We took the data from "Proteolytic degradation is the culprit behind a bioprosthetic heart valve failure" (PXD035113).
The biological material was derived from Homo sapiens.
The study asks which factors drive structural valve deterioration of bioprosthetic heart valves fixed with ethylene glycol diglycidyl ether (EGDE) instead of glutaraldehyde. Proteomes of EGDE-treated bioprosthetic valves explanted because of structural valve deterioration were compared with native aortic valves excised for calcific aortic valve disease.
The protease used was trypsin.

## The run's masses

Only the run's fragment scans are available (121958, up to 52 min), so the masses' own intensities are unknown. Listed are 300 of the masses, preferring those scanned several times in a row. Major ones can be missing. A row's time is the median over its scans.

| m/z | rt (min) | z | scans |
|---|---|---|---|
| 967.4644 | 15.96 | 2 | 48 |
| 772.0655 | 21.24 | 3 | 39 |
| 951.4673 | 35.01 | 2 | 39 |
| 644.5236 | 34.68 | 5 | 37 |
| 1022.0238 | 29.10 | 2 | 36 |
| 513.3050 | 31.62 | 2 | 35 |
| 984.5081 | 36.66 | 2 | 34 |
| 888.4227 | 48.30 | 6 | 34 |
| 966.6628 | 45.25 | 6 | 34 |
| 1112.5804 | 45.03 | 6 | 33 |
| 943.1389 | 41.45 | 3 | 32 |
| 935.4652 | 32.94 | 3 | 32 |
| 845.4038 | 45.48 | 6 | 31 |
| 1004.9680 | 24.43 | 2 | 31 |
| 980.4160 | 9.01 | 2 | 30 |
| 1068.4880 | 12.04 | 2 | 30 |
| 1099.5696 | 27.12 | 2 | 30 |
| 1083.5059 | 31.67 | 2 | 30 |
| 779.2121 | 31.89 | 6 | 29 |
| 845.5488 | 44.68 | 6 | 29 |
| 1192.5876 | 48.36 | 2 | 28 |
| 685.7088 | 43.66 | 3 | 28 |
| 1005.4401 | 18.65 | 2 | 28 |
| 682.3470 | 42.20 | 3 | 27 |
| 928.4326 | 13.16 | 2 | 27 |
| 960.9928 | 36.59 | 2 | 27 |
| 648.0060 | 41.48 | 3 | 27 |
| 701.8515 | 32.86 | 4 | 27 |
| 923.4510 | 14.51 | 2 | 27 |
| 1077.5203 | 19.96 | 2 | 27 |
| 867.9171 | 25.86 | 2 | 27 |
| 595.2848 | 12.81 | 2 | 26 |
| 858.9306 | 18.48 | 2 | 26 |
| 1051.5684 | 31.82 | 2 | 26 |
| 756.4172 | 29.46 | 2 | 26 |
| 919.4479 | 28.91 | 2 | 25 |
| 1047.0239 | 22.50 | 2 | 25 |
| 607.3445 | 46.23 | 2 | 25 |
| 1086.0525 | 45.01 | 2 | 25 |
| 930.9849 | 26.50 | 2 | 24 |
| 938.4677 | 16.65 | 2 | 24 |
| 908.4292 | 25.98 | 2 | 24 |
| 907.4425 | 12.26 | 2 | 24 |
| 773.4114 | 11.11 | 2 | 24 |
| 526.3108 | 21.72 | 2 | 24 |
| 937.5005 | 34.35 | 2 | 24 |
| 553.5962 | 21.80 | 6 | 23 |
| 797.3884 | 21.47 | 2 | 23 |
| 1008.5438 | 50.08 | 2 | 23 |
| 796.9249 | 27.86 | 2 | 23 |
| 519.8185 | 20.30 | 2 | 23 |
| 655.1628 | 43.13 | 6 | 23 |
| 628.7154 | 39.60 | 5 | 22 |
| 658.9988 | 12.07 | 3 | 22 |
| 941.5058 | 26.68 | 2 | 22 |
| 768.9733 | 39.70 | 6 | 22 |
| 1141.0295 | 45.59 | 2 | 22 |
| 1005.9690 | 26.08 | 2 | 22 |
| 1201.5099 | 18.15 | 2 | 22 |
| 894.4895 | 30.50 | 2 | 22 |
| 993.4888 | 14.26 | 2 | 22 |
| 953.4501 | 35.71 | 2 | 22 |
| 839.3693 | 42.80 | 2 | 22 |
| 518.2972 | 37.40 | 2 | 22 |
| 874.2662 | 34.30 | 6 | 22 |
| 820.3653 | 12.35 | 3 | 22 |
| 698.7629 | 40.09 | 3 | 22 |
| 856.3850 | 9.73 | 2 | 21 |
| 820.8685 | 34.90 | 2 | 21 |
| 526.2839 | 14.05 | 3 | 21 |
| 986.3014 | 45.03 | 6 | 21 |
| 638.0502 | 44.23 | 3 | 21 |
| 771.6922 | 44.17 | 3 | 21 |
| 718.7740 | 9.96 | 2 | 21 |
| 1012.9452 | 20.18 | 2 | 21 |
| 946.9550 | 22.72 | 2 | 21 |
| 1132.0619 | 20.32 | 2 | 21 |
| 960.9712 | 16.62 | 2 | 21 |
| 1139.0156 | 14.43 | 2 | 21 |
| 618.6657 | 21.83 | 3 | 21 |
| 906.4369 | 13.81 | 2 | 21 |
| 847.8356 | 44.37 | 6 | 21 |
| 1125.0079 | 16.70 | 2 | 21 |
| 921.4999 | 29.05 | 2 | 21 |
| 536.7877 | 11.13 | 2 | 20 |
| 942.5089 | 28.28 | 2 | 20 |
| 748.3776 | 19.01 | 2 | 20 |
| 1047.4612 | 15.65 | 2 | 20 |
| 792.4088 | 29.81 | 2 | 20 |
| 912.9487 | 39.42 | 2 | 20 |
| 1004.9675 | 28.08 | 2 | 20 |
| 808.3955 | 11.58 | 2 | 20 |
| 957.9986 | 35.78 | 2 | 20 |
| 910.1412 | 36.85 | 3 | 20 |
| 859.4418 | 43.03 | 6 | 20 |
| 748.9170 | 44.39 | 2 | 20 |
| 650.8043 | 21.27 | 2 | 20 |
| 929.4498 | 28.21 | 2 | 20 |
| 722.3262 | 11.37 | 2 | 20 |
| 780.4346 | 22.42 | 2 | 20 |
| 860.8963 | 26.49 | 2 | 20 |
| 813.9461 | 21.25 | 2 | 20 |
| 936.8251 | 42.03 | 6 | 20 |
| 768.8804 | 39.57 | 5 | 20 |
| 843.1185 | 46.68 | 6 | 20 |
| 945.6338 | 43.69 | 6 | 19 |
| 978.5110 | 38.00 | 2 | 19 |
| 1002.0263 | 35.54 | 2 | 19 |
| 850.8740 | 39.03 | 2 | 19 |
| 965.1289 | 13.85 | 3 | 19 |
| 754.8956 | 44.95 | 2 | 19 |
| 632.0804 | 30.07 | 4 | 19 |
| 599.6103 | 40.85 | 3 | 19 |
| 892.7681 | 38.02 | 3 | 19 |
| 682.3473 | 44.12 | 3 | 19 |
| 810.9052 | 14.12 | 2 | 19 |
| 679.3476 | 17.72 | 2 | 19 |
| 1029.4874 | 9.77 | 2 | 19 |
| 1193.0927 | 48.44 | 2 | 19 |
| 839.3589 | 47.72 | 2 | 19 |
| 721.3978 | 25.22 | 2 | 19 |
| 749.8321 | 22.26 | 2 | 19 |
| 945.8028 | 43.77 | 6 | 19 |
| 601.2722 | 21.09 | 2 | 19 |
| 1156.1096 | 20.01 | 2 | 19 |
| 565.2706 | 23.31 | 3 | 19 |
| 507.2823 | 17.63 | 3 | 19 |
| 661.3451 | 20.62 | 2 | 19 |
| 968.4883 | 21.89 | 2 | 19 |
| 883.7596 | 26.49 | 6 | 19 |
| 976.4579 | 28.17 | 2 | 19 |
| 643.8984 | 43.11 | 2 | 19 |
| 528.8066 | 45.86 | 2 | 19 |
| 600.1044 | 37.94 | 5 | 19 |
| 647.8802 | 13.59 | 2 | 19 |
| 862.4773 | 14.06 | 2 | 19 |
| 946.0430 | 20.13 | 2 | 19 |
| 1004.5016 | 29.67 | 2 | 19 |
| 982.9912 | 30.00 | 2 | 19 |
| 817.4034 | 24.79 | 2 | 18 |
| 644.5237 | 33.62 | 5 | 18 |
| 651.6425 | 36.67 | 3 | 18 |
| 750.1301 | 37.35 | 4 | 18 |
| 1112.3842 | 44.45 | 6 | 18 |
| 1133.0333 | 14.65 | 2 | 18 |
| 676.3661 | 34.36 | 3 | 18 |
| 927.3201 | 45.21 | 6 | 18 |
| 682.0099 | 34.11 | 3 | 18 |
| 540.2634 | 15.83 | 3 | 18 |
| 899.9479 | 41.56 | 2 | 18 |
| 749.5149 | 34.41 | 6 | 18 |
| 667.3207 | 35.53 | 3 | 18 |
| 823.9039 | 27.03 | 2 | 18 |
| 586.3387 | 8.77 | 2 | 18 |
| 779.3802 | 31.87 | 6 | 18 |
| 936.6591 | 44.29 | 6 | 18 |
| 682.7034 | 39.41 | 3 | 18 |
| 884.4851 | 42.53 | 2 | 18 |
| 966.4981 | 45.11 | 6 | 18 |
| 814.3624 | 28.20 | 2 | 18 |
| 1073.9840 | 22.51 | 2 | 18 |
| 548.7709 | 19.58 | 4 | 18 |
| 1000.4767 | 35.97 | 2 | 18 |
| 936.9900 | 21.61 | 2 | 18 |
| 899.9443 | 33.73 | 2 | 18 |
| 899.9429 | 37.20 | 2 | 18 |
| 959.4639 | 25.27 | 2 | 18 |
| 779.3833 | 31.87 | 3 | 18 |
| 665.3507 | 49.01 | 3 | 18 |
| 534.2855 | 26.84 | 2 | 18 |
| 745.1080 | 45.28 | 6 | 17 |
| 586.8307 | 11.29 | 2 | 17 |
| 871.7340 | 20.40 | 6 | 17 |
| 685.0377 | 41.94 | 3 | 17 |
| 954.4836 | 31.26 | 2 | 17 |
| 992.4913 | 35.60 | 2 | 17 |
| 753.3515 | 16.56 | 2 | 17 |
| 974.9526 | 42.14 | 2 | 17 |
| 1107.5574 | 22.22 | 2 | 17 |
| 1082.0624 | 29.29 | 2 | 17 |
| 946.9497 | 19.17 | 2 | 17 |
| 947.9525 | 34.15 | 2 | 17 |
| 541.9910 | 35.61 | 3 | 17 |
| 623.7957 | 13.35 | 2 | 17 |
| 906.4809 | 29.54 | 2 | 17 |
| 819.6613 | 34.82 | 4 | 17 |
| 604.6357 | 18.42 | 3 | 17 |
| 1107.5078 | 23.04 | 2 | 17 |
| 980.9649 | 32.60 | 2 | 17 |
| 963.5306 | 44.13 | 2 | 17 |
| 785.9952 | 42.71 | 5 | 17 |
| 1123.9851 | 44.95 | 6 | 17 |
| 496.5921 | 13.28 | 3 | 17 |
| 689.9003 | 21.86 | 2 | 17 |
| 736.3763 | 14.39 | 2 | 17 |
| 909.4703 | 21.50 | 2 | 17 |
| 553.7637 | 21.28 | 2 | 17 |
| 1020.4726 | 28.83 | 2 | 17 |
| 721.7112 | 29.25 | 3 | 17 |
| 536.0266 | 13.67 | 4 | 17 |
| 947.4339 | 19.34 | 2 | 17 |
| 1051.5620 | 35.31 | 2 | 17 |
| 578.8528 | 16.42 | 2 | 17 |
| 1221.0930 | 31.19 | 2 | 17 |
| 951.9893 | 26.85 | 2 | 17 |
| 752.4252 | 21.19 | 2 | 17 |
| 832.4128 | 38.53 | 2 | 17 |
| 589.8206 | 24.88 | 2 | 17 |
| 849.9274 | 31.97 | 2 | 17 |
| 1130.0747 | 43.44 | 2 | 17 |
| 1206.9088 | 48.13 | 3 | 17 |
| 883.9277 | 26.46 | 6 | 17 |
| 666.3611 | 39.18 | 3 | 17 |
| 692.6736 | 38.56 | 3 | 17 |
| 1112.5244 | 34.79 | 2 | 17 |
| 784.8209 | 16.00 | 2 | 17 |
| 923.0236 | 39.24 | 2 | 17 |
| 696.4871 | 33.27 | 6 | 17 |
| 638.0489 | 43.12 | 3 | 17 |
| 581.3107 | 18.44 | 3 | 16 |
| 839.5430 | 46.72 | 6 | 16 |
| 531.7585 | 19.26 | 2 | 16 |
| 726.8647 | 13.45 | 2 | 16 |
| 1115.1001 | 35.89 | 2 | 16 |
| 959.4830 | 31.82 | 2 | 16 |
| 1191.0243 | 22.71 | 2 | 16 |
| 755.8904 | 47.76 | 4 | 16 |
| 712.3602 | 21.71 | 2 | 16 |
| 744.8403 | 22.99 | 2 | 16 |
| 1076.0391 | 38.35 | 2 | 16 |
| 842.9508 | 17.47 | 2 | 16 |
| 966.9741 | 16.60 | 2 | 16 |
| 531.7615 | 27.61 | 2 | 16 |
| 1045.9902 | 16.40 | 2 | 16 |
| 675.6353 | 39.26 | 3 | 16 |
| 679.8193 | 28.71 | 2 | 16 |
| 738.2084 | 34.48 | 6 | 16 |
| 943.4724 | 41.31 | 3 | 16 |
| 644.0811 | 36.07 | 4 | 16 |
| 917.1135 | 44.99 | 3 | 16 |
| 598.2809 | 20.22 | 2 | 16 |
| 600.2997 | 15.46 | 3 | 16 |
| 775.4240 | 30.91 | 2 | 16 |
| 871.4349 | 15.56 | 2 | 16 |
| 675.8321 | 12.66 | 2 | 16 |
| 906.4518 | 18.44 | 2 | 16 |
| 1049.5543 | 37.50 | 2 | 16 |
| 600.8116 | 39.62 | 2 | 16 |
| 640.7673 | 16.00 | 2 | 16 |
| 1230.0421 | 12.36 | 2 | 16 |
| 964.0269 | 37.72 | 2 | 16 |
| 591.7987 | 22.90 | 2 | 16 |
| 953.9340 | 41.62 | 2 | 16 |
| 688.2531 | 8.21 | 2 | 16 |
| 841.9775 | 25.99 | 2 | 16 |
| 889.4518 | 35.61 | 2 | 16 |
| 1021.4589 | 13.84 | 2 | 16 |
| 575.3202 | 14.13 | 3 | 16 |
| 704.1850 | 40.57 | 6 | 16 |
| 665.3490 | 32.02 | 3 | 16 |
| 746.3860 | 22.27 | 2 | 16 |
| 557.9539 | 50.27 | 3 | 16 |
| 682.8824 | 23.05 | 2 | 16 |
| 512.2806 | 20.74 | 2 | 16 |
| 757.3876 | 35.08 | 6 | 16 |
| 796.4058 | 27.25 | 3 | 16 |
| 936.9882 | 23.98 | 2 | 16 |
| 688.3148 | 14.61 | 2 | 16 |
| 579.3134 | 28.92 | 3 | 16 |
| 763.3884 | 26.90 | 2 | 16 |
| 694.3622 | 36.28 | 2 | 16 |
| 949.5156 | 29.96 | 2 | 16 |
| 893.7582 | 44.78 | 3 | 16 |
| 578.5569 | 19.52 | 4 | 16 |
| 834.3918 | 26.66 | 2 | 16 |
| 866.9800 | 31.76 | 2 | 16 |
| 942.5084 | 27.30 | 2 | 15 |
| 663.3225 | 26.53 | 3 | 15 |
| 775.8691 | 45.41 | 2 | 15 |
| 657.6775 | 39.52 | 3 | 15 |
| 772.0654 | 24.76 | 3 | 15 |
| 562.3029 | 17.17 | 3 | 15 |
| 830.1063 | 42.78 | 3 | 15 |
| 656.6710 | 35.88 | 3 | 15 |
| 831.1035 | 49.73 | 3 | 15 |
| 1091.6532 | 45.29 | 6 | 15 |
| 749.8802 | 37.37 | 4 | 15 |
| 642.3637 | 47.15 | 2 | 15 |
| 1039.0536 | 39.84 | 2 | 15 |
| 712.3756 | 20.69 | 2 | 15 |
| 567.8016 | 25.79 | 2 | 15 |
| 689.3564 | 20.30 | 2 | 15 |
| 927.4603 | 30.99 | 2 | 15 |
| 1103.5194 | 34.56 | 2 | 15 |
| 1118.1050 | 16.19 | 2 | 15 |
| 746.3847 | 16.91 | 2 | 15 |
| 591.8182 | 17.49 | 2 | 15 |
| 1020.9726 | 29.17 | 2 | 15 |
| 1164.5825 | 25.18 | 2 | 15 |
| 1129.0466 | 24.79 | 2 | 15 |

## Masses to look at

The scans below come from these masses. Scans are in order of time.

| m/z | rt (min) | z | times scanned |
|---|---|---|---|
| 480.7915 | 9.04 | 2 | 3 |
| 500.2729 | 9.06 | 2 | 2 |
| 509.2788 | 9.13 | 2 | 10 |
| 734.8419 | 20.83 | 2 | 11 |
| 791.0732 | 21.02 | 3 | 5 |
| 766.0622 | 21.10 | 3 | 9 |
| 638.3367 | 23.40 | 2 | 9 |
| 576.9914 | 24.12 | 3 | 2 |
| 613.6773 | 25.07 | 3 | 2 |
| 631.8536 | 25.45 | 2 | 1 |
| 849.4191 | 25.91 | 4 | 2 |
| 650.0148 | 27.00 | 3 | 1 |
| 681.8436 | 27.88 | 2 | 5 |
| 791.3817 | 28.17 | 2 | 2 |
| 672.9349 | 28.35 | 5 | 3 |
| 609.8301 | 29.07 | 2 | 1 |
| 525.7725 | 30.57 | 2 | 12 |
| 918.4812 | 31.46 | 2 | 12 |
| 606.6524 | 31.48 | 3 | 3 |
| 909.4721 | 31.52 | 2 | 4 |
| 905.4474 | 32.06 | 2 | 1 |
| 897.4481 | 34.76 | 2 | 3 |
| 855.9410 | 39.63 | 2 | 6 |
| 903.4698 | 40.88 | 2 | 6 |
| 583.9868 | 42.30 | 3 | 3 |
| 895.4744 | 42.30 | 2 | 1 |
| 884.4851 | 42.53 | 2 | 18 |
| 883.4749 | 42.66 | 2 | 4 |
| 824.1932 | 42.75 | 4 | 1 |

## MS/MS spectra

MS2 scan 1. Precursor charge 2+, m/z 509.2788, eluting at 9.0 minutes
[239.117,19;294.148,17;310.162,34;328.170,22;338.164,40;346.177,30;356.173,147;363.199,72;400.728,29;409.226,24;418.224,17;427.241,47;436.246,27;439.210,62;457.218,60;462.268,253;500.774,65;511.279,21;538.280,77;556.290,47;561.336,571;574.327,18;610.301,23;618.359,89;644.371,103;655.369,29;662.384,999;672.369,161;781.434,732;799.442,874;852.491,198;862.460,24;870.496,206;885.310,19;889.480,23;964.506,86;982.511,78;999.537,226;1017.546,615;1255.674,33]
Fragment annotation:
y3+: 363.199
y4+: 462.268
y5+: 561.336
y6+: 662.384
y7+: 799.442
b3+: 356.173
b4+: 457.218
b5+: 556.290
y3-NH3+: 346.177
y6-H2O+: 644.371
y7-H2O+: 781.434
b3-H2O+: 338.164
b4-H2O+: 439.210
b5-H2O+: 538.280
parent+: 1017.546
Candidate: FAHTVVTSR
Posterior probability: 99%
Could also be: nothing close

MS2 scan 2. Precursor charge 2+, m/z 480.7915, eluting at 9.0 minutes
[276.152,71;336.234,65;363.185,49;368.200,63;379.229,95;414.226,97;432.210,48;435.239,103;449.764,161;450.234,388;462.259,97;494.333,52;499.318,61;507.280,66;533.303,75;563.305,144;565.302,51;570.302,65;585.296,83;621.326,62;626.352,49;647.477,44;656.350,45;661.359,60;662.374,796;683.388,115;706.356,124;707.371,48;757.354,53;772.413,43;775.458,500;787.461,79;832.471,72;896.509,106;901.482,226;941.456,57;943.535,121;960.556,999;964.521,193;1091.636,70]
Fragment annotation:
y3+: 363.185
y5+: 563.305
y6+: 662.374
y7+: 775.458
y4-H2O+: 432.210
y7-H2O++: 379.229
b4-NH3+: 494.333
Candidate: [+57.0215]-KLVLSSEK
Posterior probability: 60%
Could also be: K[+57.0215]LVLSSEK (15%)
Localization is not certain.

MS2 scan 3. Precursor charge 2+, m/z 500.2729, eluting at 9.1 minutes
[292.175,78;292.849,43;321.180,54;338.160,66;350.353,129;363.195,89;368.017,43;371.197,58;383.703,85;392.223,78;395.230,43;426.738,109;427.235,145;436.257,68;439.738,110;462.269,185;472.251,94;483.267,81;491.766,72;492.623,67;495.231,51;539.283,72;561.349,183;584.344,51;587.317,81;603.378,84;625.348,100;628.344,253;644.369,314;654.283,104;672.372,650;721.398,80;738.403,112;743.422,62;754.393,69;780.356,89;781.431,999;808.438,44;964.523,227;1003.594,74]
Compared with scan 1, the neutral mass is about 18.01 Da lighter. The peaks in common include that scan's y3+ and y4+. Moved by the same mass: scan 1's y6+ to 644.369, y7+ to 781.431.
Fragment annotation:
y3+: 363.195
y4+: 462.269
y6+: 644.369
y7+: 781.431
y8++: 426.738
b7+: 738.403
b3-H2O+: 338.160
parent-NH3++: 491.766
Candidate: FAHT[-18.0106]VVTSR
Posterior probability: 85%
Could also be: nothing close

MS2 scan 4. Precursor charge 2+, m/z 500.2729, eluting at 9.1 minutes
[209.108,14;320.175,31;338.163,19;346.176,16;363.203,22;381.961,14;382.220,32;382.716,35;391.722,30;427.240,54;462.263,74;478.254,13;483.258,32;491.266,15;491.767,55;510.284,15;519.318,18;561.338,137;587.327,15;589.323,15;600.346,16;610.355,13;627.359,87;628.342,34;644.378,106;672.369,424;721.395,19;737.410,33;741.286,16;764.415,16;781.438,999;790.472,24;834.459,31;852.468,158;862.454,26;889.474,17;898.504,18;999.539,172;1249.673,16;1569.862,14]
The same precursor as scan 3 and at about the same time. The peaks in common include scan 3's y3+, y4+, y6+ and y7+.
Fragment annotation:
y3+: 363.203
y4+: 462.263
y5+: 561.338
y6+: 644.378
y7+: 781.438
y8+: 852.468
y3-NH3+: 346.176
y6-NH3+: 627.359
y7-NH3+: 764.415
y7-H2O++: 382.220
y7-NH3++: 382.716
y8-H2O+: 834.459
b3-H2O+: 338.163
parent-H2O++: 491.266
parent-NH3++: 491.767
parent+: 999.539
internal-HT[-18.0106]V: 320.175
Candidate: FAHT[-18.0106]VVTSR
Posterior probability: 90%
Could also be: nothing close

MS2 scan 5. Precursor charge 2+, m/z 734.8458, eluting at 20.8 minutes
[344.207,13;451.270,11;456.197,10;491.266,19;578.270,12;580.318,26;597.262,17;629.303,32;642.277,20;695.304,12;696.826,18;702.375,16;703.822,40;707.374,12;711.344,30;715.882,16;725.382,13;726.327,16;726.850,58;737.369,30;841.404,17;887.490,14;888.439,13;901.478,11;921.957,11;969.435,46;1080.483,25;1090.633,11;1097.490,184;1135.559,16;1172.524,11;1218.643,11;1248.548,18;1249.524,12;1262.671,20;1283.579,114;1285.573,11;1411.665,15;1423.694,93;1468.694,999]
Fragment annotation:
y3+: 451.270
y4+: 580.318
y5+: 711.344
y7+: 969.435
y8+: 1097.490
y9+: 1283.579
b4+: 629.303
y8-NH3+: 1080.483
a2+: 344.207
parent-NH3++: 726.327
parent+: 1468.694
Candidate: K[+57.0215]WQEEMELYR
Posterior probability: 50%
Could also be: [+57.0215]-KWQEEMELYR (40%)
Localization is not certain.

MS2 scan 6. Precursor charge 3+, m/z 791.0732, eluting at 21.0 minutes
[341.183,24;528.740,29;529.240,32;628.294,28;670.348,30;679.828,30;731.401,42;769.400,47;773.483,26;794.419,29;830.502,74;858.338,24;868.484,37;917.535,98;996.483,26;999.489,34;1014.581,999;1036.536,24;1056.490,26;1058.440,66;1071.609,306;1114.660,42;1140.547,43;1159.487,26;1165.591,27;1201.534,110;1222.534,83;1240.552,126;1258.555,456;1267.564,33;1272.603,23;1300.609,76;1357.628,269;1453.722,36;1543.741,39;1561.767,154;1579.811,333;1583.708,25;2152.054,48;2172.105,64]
Fragment annotation:
y7+: 773.483
y8+: 830.502
y9+: 917.535
y10+: 1014.581
b10+: 1056.490
b12+: 1258.555
b13+: 1357.628
b3-H2O+: 341.183
b12-H2O+: 1240.552
Candidate: [+57.0215]-VTTVASHTSDSDVPSGVTEVVVK
Posterior probability: 35%
Could also be: nothing close

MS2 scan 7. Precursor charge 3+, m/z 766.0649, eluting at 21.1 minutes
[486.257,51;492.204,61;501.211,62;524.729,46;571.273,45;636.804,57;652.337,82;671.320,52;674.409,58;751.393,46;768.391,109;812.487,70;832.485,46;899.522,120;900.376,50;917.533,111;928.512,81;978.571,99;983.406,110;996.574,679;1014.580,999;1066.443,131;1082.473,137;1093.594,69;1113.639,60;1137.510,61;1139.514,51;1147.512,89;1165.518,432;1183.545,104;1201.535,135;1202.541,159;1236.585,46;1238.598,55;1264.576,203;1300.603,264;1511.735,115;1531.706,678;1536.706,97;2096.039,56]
Fragment annotation: no ion series assigned
Candidate: no confident match

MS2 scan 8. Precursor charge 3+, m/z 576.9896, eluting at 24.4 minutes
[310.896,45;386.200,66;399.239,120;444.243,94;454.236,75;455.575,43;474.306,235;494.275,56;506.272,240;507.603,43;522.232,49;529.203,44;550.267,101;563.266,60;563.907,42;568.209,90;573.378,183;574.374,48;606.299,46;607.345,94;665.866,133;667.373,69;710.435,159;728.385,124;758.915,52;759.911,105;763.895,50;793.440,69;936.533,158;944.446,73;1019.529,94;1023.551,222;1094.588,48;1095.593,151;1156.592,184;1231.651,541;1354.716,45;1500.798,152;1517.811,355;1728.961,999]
Fragment annotation:
y4+: 474.306
y5+: 573.378
y6+: 710.435
y8+: 936.533
y9+: 1023.551
y10+: 1094.588
y11+: 1231.651
y12++: 665.866
y12+++: 444.243
y13++: 758.915
y13+++: 506.272
b3+: 399.239
b7+: 793.440
b9+: 1019.529
b10+: 1156.592
b12+: 1354.716
parent+: 1728.961
Candidate: LVWVHASPEHVVVTR
Posterior probability: 99%
Could also be: nothing close

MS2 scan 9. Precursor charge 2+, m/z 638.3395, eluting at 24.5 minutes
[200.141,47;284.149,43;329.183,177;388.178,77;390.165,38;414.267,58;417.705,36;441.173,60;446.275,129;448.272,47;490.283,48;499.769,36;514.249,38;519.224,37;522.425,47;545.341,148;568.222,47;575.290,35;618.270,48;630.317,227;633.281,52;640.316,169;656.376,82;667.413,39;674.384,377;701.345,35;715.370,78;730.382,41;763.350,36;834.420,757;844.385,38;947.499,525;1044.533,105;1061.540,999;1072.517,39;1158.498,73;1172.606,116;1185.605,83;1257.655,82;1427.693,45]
Fragment annotation:
y4+: 446.275
y5+: 545.341
y6+: 674.384
y7+: 834.420
y7++: 417.705
y8+: 947.499
y9+: 1061.540
b3+: 329.183
y6-H2O+: 656.376
Candidate: TLNIC[+57.0215]EVGTIR
Posterior probability: 99%
Could also be: nothing close

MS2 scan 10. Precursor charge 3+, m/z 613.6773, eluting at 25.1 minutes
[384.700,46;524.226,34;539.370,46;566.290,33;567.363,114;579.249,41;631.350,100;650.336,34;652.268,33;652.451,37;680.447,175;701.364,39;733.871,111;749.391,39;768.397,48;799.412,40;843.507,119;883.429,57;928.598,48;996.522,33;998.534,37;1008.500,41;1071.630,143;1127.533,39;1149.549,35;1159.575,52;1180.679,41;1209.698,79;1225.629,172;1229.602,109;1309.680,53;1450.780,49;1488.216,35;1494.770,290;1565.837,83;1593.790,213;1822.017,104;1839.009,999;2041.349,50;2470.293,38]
Fragment annotation:
y6+: 631.350
y7+: 768.397
y7++: 384.700
y8+: 883.429
y9+: 996.522
y10+: 1159.575
b5+: 567.363
b6+: 680.447
b7+: 843.507
b9+: 1071.630
b13+: 1494.770
a5+: 539.370
a6+: 652.451
parent+: 1839.009
Candidate: RPLSLLYLDHN[+0.9840]GNVVK
Posterior probability: 55%
Could also be: RPLSLLYLDHNGN[+0.9840]VVK (30%)
Localization is not certain.

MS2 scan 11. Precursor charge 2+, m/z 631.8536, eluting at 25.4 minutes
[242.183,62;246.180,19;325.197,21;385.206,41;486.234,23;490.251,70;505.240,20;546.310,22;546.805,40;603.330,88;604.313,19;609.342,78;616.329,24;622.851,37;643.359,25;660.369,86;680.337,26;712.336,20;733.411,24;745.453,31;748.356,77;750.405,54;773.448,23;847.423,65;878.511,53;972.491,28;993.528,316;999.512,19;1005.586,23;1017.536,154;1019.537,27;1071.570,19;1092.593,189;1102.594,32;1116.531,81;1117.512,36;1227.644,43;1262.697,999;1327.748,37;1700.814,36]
Fragment annotation:
y2+: 246.180
y4+: 490.251
y5+: 603.330
y6+: 750.405
y7+: 878.511
y8+: 993.528
y9+: 1092.593
y9++: 546.805
b3+: 385.206
b5+: 660.369
b6+: 773.448
b8+: 1017.536
b8-H2O+: 999.512
a2+: 242.183
parent-H2O++: 622.851
parent+: 1262.697
Candidate: [+57.0215]-LVDKFLEDVK
Posterior probability: 90%
Could also be: nothing close

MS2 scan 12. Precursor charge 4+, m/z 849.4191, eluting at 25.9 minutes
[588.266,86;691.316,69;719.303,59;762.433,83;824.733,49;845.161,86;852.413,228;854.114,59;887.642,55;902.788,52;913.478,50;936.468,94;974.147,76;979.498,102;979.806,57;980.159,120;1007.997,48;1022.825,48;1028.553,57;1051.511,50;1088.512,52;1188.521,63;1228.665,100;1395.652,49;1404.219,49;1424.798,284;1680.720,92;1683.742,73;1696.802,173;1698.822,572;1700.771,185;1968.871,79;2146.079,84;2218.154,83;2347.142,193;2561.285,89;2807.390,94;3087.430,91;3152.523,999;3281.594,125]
Fragment annotation:
y9+: 1028.553
y11+: 1228.665
y13+: 1424.798
y14++: 762.433
y21+: 2218.154
y22+: 2347.142
y25+++: 902.788
y26+: 2807.390
y26++: 1404.219
y26+++: 936.468
y27+++: 979.498
y29+: 3152.523
y29+++: 1051.511
y30+: 3281.594
parent-NH3++++: 845.161
Candidate: LESEETM[+15.9949]VLEAHDAQGDVPVTVTVHDFPGKK
Posterior probability: 90%
Could also be: nothing close

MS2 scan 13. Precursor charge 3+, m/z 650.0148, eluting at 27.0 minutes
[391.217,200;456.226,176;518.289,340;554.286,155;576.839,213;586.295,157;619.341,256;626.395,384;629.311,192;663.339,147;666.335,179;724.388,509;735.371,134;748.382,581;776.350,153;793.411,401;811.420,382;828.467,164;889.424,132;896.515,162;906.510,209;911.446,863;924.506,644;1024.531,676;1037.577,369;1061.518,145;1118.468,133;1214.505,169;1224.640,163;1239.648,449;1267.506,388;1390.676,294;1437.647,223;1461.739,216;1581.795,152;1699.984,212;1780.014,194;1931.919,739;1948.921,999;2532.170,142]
Fragment annotation:
y4+: 518.289
y5+: 619.341
y6+: 748.382
y7+: 911.446
y7++: 456.226
y8+: 1024.531
y10+: 1224.640
b4+: 554.286
b6+: 724.388
b7+: 811.420
b8+: 924.506
b7-H2O+: 793.411
a8+: 896.515
Candidate: RPWNVASLIYETK[+57.0215]GEK
Posterior probability: 50%
Could also be: RPWNVASLIYETKGE[+57.0215]K (20%)
Localization is not certain.

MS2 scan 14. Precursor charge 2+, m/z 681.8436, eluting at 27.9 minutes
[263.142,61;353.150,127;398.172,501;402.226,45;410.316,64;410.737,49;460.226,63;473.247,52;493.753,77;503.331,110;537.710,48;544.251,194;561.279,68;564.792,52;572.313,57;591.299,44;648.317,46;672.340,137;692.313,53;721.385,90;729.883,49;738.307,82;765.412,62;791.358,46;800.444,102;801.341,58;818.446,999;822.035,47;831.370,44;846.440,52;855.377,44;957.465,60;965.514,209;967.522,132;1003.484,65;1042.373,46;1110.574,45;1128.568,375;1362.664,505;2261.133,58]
Fragment annotation:
y6+: 721.385
y7+: 818.446
y8+: 965.514
y9+: 1128.568
y9++: 564.792
b3+: 398.172
y9-H2O+: 1110.574
internal-PMSIDK: 672.340
Candidate: SFYFPMSIDKK
Posterior probability: 90%
Could also be: nothing close

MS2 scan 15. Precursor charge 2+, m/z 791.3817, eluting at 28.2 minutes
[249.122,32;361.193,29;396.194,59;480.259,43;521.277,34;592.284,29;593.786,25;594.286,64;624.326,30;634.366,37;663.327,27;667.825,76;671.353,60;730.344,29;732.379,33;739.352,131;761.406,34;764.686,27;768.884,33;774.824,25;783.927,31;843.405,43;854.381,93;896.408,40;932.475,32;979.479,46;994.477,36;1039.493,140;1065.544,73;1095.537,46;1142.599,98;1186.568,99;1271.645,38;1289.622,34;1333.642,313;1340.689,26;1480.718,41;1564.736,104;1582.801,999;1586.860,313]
Fragment annotation:
y2+: 361.193
y5+: 739.352
y6+: 854.381
y7+: 1039.493
y8+: 1186.568
y8++: 593.786
y9+: 1333.642
y10+: 1480.718
b2+: 249.122
b3+: 396.194
b6+: 843.405
internal-FFK[+57.0215]: 480.259
Candidate: TFFFK[+57.0215]DSQYWR
Posterior probability: 70%
Could also be: nothing close

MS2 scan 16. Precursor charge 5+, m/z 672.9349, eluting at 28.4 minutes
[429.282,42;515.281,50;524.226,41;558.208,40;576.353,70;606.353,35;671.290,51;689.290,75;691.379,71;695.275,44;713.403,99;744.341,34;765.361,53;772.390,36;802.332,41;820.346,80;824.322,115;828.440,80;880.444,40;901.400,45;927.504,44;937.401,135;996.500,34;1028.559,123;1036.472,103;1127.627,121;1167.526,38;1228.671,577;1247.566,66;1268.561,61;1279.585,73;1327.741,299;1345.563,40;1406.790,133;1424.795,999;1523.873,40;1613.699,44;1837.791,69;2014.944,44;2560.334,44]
Fragment annotation:
y4+: 429.282
y5+: 576.353
y6+: 691.379
y7+: 828.440
y8+: 927.504
y9+: 1028.559
y10+: 1127.627
y11+: 1228.671
y12+: 1327.741
y13+: 1424.795
y14+: 1523.873
y19++: 996.500
b6+: 689.290
b7+: 820.346
b17+: 1837.791
y13-H2O+: 1406.790
b6-H2O+: 671.290
b7-H2O+: 802.332
b8-H2O+: 901.400
Candidate: LESEETMVLEAHD[-18.0106]AQGDVPVTVTVHDFPGKK
Posterior probability: 15%
Could also be: LESEETMVLEAHDAQGD[-18.0106]VPVTVTVHDFPGKK (15%)
Localization is not certain.

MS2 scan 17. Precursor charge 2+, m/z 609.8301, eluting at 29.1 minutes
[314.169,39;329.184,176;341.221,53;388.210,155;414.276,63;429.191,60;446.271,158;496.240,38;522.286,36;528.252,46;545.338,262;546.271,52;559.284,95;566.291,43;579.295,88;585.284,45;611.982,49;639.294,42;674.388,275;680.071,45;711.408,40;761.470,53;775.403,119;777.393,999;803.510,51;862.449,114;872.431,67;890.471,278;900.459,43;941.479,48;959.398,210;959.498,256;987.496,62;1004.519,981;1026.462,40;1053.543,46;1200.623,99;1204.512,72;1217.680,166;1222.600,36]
Relative to scan 9, this peptide measures about 57.02 Da lighter. The peaks in common include scan 9's b3+, y4+, y5+ and y6+. Moved by the same mass: that scan's y7+ to 777.393, y8+ to 890.471, y9+ to 1004.519.
Fragment annotation:
y4+: 446.271
y5+: 545.338
y6+: 674.388
y7+: 777.393
y8+: 890.471
y9+: 1004.519
b3+: 329.184
y9-NH3+: 987.496
b5-NH3+: 528.252
internal-LNI: 341.221
Candidate: TLNICEVGTIR
Posterior probability: 99%
Could also be: nothing close

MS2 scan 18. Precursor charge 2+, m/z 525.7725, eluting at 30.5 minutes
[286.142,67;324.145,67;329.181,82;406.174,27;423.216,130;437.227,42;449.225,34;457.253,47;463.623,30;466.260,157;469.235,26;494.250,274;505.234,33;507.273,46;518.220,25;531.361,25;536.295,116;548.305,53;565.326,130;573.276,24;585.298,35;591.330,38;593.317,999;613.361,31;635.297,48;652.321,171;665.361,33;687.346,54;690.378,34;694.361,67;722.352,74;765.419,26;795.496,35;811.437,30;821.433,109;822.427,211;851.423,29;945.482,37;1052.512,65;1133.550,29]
Fragment annotation:
y3+: 329.181
y5+: 652.321
y6+: 765.419
y7+: 822.427
b3+: 286.142
b5+: 585.298
b6+: 722.352
b7+: 821.433
y5-NH3+: 635.297
internal-WHV: 423.216
internal-IWH: 437.227
internal-GIWH: 494.250
internal-IWHV: 536.295
Candidate: DLGIWHVPN
Posterior probability: 99%
Could also be: nothing close

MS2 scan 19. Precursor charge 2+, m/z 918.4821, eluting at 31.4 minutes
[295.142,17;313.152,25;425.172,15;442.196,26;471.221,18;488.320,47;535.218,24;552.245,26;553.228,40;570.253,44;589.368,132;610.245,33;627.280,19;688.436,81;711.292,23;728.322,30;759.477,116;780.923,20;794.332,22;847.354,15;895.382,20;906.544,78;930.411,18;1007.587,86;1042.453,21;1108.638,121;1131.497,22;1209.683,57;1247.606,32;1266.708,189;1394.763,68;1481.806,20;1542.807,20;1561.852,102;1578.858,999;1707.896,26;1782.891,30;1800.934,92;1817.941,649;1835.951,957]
Fragment annotation:
y4+: 488.320
y5+: 589.368
y6+: 688.436
y7+: 759.477
y8+: 906.544
y9+: 1007.587
y10+: 1108.638
y11+: 1209.683
y12+: 1266.708
y13+: 1394.763
y14+: 1481.806
y15+: 1578.858
y16+: 1707.896
b4+: 442.196
b5+: 570.253
b6+: 627.280
b7+: 728.322
b9+: 930.411
b12+: 1247.606
y15-H2O++: 780.923
b4-NH3+: 425.172
b5-H2O+: 552.245
b5-NH3+: 553.228
b6-NH3+: 610.245
b7-NH3+: 711.292
b11-NH3+: 1131.497
parent+: 1835.951
internal-PSQ-H2O: 295.142
internal-PSQ: 313.152
internal-PSQGT: 471.221
Candidate: QEPSQGTTTFAVTSILR
Posterior probability: 99%
Could also be: nothing close

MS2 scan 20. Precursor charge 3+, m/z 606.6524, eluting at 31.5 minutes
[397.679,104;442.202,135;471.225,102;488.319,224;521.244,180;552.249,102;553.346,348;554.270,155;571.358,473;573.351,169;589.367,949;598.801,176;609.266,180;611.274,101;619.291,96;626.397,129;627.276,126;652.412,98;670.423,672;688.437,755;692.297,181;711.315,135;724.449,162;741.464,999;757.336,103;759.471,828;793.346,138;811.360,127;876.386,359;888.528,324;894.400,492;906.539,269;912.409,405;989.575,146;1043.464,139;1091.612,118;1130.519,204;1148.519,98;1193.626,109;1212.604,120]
Against scan 19, this peptide measures about 18.01 Da lighter. Shared peaks include that scan's b6+ and y4+. Moved by the same mass: scan 19's y5+ to 571.358, y6+ to 670.423, y7+ to 741.464, y8+ to 888.528, y9+ to 989.575.
Fragment annotation:
y4+: 488.319
y5+: 571.358
y6+: 670.423
y7+: 741.464
y8+: 888.528
y9+: 989.575
b6+: 627.276
b11+: 1148.519
y5-H2O+: 553.346
y6-H2O+: 652.412
b5-H2O+: 552.249
b6-H2O+: 609.266
b8-H2O+: 811.360
b9-H2O+: 912.409
b11-H2O+: 1130.519
Candidate: QEPSQGTTTFAVT[-18.0106]SILR
Posterior probability: 60%
Could also be: QEPSQGT[-18.0106]TTFAVTSILR (10%); QEPSQGTTT[-18.0106]FAVTSILR (10%)
Localization is not certain.

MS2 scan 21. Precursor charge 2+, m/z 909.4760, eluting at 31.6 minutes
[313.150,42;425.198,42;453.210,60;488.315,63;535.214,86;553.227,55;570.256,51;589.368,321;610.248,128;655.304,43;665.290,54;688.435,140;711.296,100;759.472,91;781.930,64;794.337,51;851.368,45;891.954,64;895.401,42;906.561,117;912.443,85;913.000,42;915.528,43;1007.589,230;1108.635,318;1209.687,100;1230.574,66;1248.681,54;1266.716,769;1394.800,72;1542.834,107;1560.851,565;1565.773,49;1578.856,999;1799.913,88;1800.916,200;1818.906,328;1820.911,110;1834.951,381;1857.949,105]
Fragment annotation: no ion series assigned
Candidate: unidentified

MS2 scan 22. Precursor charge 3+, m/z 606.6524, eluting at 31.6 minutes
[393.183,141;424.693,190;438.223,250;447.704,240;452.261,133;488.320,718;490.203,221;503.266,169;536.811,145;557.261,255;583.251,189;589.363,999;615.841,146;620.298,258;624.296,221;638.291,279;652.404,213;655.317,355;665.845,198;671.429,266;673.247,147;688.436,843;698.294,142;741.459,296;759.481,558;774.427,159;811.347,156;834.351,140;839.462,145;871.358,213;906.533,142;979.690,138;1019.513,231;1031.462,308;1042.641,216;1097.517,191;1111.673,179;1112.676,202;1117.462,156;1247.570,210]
Fragment annotation:
y4+: 488.320
y5+: 589.363
y6+: 688.436
y7+: 759.481
y8+: 906.533
y7-H2O+: 741.459
y10-H2O++: 536.811
y12-H2O++: 615.841
b8-H2O+: 811.347
Candidate: QEPSQGTTT[-18.0106]FAVTSILR
Posterior probability: 10%
Could also be: QEPSQGT[-18.0106]TTFAVTSILR (10%); QEPSQGTT[-18.0106]TFAVTSILR (10%); QEPS[-18.0106]QGTTTFAVTSILR (5%)
Localization is not certain.

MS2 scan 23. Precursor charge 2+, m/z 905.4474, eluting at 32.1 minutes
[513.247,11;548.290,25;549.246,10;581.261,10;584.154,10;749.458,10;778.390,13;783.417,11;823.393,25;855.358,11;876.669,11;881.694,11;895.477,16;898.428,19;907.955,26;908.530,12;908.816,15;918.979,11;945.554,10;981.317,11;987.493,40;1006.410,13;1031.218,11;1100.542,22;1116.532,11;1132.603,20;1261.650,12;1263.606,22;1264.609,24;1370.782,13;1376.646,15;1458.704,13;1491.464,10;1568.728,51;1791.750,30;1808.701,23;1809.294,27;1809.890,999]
Fragment annotation:
y4+: 549.246
y8+: 987.493
y9+: 1116.532
y10+: 1263.606
y12+: 1568.728
b6+: 823.393
b9+: 1132.603
b10+: 1261.650
parent+: 1809.890
y10+ iso1: 1264.609
Candidate: LKSW[+31.9898]FEPLVEDMQR
Posterior probability: 40%
Could also be: nothing close

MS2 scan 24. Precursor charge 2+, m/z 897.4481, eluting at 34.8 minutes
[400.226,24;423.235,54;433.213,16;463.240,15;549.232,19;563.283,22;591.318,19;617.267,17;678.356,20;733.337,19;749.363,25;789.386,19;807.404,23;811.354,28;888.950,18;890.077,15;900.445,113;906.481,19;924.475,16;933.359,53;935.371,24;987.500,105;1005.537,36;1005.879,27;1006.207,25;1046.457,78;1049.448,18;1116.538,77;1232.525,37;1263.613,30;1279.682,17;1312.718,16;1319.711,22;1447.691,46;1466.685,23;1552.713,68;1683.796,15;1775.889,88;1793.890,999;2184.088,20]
Fragment annotation:
y8+: 987.500
y9+: 1116.538
y10+: 1263.613
y11++: 733.337
y12+: 1552.713
b5+: 678.356
b6+: 807.404
y11-H2O+: 1447.691
b6-H2O+: 789.386
parent-NH3++: 888.950
parent+: 1793.890
Candidate: LKSW[+15.9949]FEPLVEDMQR
Posterior probability: 40%
Could also be: nothing close

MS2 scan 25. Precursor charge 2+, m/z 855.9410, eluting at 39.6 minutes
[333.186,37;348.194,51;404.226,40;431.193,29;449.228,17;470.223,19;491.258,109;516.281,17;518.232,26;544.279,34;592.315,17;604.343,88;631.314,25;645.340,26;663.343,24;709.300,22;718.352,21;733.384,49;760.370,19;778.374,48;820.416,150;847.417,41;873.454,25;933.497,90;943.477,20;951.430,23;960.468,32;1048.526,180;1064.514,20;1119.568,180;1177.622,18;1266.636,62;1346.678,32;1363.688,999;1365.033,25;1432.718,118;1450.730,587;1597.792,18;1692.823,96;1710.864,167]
Fragment annotation:
y3+: 333.186
y4+: 404.226
y5+: 491.258
y6+: 604.343
y7+: 733.384
y8+: 820.416
y9+: 933.497
y10+: 1048.526
y11+: 1119.568
y12+: 1266.636
y13+: 1363.688
y14+: 1450.730
y15+: 1597.792
b3+: 348.194
b5+: 592.315
b6+: 663.343
b7+: 778.374
y13-NH3+: 1346.678
y14-H2O+: 1432.718
b6-H2O+: 645.340
b7-H2O+: 760.370
b8-H2O+: 873.454
parent-NH3++: 847.417
parent+: 1710.864
internal-PFAD: 431.193
internal-PFADL: 544.279
internal-PFADLS: 631.314
Candidate: IFSPFADLSELSATGR
Posterior probability: 99%
Could also be: nothing close

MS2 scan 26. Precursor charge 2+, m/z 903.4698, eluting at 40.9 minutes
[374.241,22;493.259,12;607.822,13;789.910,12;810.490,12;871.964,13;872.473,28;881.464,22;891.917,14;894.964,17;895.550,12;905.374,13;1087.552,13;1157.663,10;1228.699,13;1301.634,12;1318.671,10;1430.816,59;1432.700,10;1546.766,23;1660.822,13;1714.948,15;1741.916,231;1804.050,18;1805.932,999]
Fragment annotation: no ion series assigned
Candidate: unassigned

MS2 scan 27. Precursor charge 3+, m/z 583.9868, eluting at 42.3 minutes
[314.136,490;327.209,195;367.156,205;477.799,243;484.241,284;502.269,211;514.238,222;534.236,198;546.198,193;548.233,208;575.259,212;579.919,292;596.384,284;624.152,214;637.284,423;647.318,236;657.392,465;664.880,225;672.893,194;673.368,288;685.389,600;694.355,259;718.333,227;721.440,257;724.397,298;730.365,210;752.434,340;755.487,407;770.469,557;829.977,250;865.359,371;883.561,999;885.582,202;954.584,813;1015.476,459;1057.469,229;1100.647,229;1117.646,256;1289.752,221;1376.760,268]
Fragment annotation:
y6+: 657.392
y7+: 770.469
y8+: 883.561
y9+: 954.584
y9++: 477.799
y10+: 1117.646
y12+: 1289.752
y10-NH3+: 1100.647
Candidate: MVETTAYALLT[-18.0106]SLNLK
Posterior probability: 20%
Could also be: MVETTAYALLTS[-18.0106]LNLK (15%)
Localization is not certain.

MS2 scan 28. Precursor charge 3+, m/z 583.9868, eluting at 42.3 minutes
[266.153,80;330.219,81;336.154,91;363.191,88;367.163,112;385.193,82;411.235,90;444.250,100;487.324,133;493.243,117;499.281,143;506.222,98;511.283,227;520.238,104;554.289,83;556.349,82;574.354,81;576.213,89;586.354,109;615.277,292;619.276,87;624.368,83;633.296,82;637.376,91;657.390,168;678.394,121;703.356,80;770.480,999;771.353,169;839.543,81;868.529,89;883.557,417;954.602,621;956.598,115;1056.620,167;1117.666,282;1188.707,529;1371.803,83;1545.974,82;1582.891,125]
Fragment annotation:
y4+: 487.324
y5+: 574.354
y6+: 657.390
y7+: 770.480
y8+: 883.557
y9+: 954.602
y10+: 1117.666
y11+: 1188.707
b6+: 633.296
y5-H2O+: 556.349
b6-H2O+: 615.277
internal-TAY: 336.154
Candidate: MVETTAYALLT[-18.0106]SLNLK
Posterior probability: 65%
Could also be: MVETTAYALLTS[-18.0106]LNLK (25%)
Localization is not certain.

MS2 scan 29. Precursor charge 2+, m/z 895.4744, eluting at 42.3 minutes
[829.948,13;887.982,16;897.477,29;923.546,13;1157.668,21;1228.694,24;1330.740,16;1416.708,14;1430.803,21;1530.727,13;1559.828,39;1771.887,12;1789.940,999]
Fragment annotation: no ion series assigned
Candidate: none found

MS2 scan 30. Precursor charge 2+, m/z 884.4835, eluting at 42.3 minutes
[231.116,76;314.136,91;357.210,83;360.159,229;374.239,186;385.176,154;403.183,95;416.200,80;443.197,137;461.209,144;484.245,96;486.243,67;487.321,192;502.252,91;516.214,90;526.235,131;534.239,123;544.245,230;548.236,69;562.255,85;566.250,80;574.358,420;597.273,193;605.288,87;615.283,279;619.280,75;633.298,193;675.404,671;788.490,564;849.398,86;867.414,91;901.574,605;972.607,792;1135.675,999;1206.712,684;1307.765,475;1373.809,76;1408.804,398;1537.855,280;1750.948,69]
Fragment annotation:
y3+: 374.239
y4+: 487.321
y5+: 574.358
y6+: 675.404
y7+: 788.490
y8+: 901.574
y9+: 972.607
y10+: 1135.675
y11+: 1206.712
y12+: 1307.765
y13+: 1408.804
y14+: 1537.855
b2+: 231.116
b3+: 360.159
b4+: 461.209
b5+: 562.255
b6+: 633.298
y3-NH3+: 357.210
b4-H2O+: 443.197
b5-H2O+: 544.245
b6-H2O+: 615.283
b8-H2O+: 849.398
internal-ETTA: 403.183
Candidate: MVETTAYALLTSLNLK
Posterior probability: 99%
Could also be: nothing close

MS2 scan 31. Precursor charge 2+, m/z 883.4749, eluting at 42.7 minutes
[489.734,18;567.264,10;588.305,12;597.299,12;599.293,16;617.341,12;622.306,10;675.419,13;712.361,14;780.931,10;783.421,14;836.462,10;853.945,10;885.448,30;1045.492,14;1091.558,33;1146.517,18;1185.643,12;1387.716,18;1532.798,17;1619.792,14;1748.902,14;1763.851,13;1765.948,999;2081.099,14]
Fragment annotation: no ion series assigned
Candidate: unknown

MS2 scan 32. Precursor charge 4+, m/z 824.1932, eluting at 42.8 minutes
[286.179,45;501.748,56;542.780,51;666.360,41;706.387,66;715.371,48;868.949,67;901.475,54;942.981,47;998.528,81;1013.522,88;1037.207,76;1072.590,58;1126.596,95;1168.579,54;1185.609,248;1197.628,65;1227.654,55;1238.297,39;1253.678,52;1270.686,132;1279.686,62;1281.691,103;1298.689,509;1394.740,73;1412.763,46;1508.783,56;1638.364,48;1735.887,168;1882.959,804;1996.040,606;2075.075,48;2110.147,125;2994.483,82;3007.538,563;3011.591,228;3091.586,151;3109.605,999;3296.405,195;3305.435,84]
Fragment annotation:
y15+: 1735.887
y16+: 1882.959
y17+: 1996.040
y17++: 998.528
y28+: 3109.605
y28+++: 1037.207
b3+: 286.179
b12+: 1185.609
b13+: 1298.689
b14++: 706.387
y28-H2O+: 3091.586
b12-NH3+: 1168.579
b14-NH3+: 1394.740
b28-H2O++: 1508.783
a13+: 1270.686
Candidate: AITPPHPASQANIIFDITEGNLRDSFDIIK
Posterior probability: 60%
Could also be: nothing close

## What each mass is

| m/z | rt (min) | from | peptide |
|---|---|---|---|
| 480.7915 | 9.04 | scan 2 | [+57.0215]-KLVLSSEK (uncertain) |
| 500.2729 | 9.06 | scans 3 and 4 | FAHT[-18.0106]VVTSR |
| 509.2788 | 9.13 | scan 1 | FAHTVVTSR |
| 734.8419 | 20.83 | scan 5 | K[+57.0215]WQEEMELYR (site uncertain) |
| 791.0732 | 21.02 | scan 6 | [+57.0215]-VTTVASHTSDSDVPSGVTEVVVK (only a guess) |
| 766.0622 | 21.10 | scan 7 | not assigned |
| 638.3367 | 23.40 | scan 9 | TLNIC[+57.0215]EVGTIR |
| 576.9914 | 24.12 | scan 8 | LVWVHASPEHVVVTR |
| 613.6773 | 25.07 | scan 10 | RPLSLLYLDHN[+0.9840]GNVVK (site uncertain) |
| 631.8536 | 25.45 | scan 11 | [+57.0215]-LVDKFLEDVK |
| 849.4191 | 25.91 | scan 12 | LESEETM[+15.9949]VLEAHDAQGDVPVTVTVHDFPGKK |
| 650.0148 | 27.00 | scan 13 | RPWNVASLIYETK[+57.0215]GEK (only a guess) |
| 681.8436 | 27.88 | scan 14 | SFYFPMSIDKK |
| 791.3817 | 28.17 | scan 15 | TFFFK[+57.0215]DSQYWR (uncertain) |
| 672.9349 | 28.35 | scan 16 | LESEETMVLEAHD[-18.0106]AQGDVPVTVTVHDFPGKK (only a guess) |
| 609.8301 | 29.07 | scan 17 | TLNICEVGTIR |
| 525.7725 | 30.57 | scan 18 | DLGIWHVPN |
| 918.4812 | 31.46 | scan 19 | QEPSQGTTTFAVTSILR |
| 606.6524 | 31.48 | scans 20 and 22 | QEPSQGTTTFAVT[-18.0106]SILR (site uncertain) |
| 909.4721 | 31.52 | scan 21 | not assigned |
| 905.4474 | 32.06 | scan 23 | LKSW[+31.9898]FEPLVEDMQR (only a guess) |
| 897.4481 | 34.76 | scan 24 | LKSW[+15.9949]FEPLVEDMQR (only a guess) |
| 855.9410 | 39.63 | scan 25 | IFSPFADLSELSATGR |
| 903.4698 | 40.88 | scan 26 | not assigned |
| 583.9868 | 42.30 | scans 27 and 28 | MVETTAYALLT[-18.0106]SLNLK (site uncertain) |
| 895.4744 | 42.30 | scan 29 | not assigned |
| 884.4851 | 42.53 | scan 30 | MVETTAYALLTSLNLK |
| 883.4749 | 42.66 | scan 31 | not assigned |
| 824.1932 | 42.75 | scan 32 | AITPPHPASQANIIFDITEGNLRDSFDIIK (uncertain) |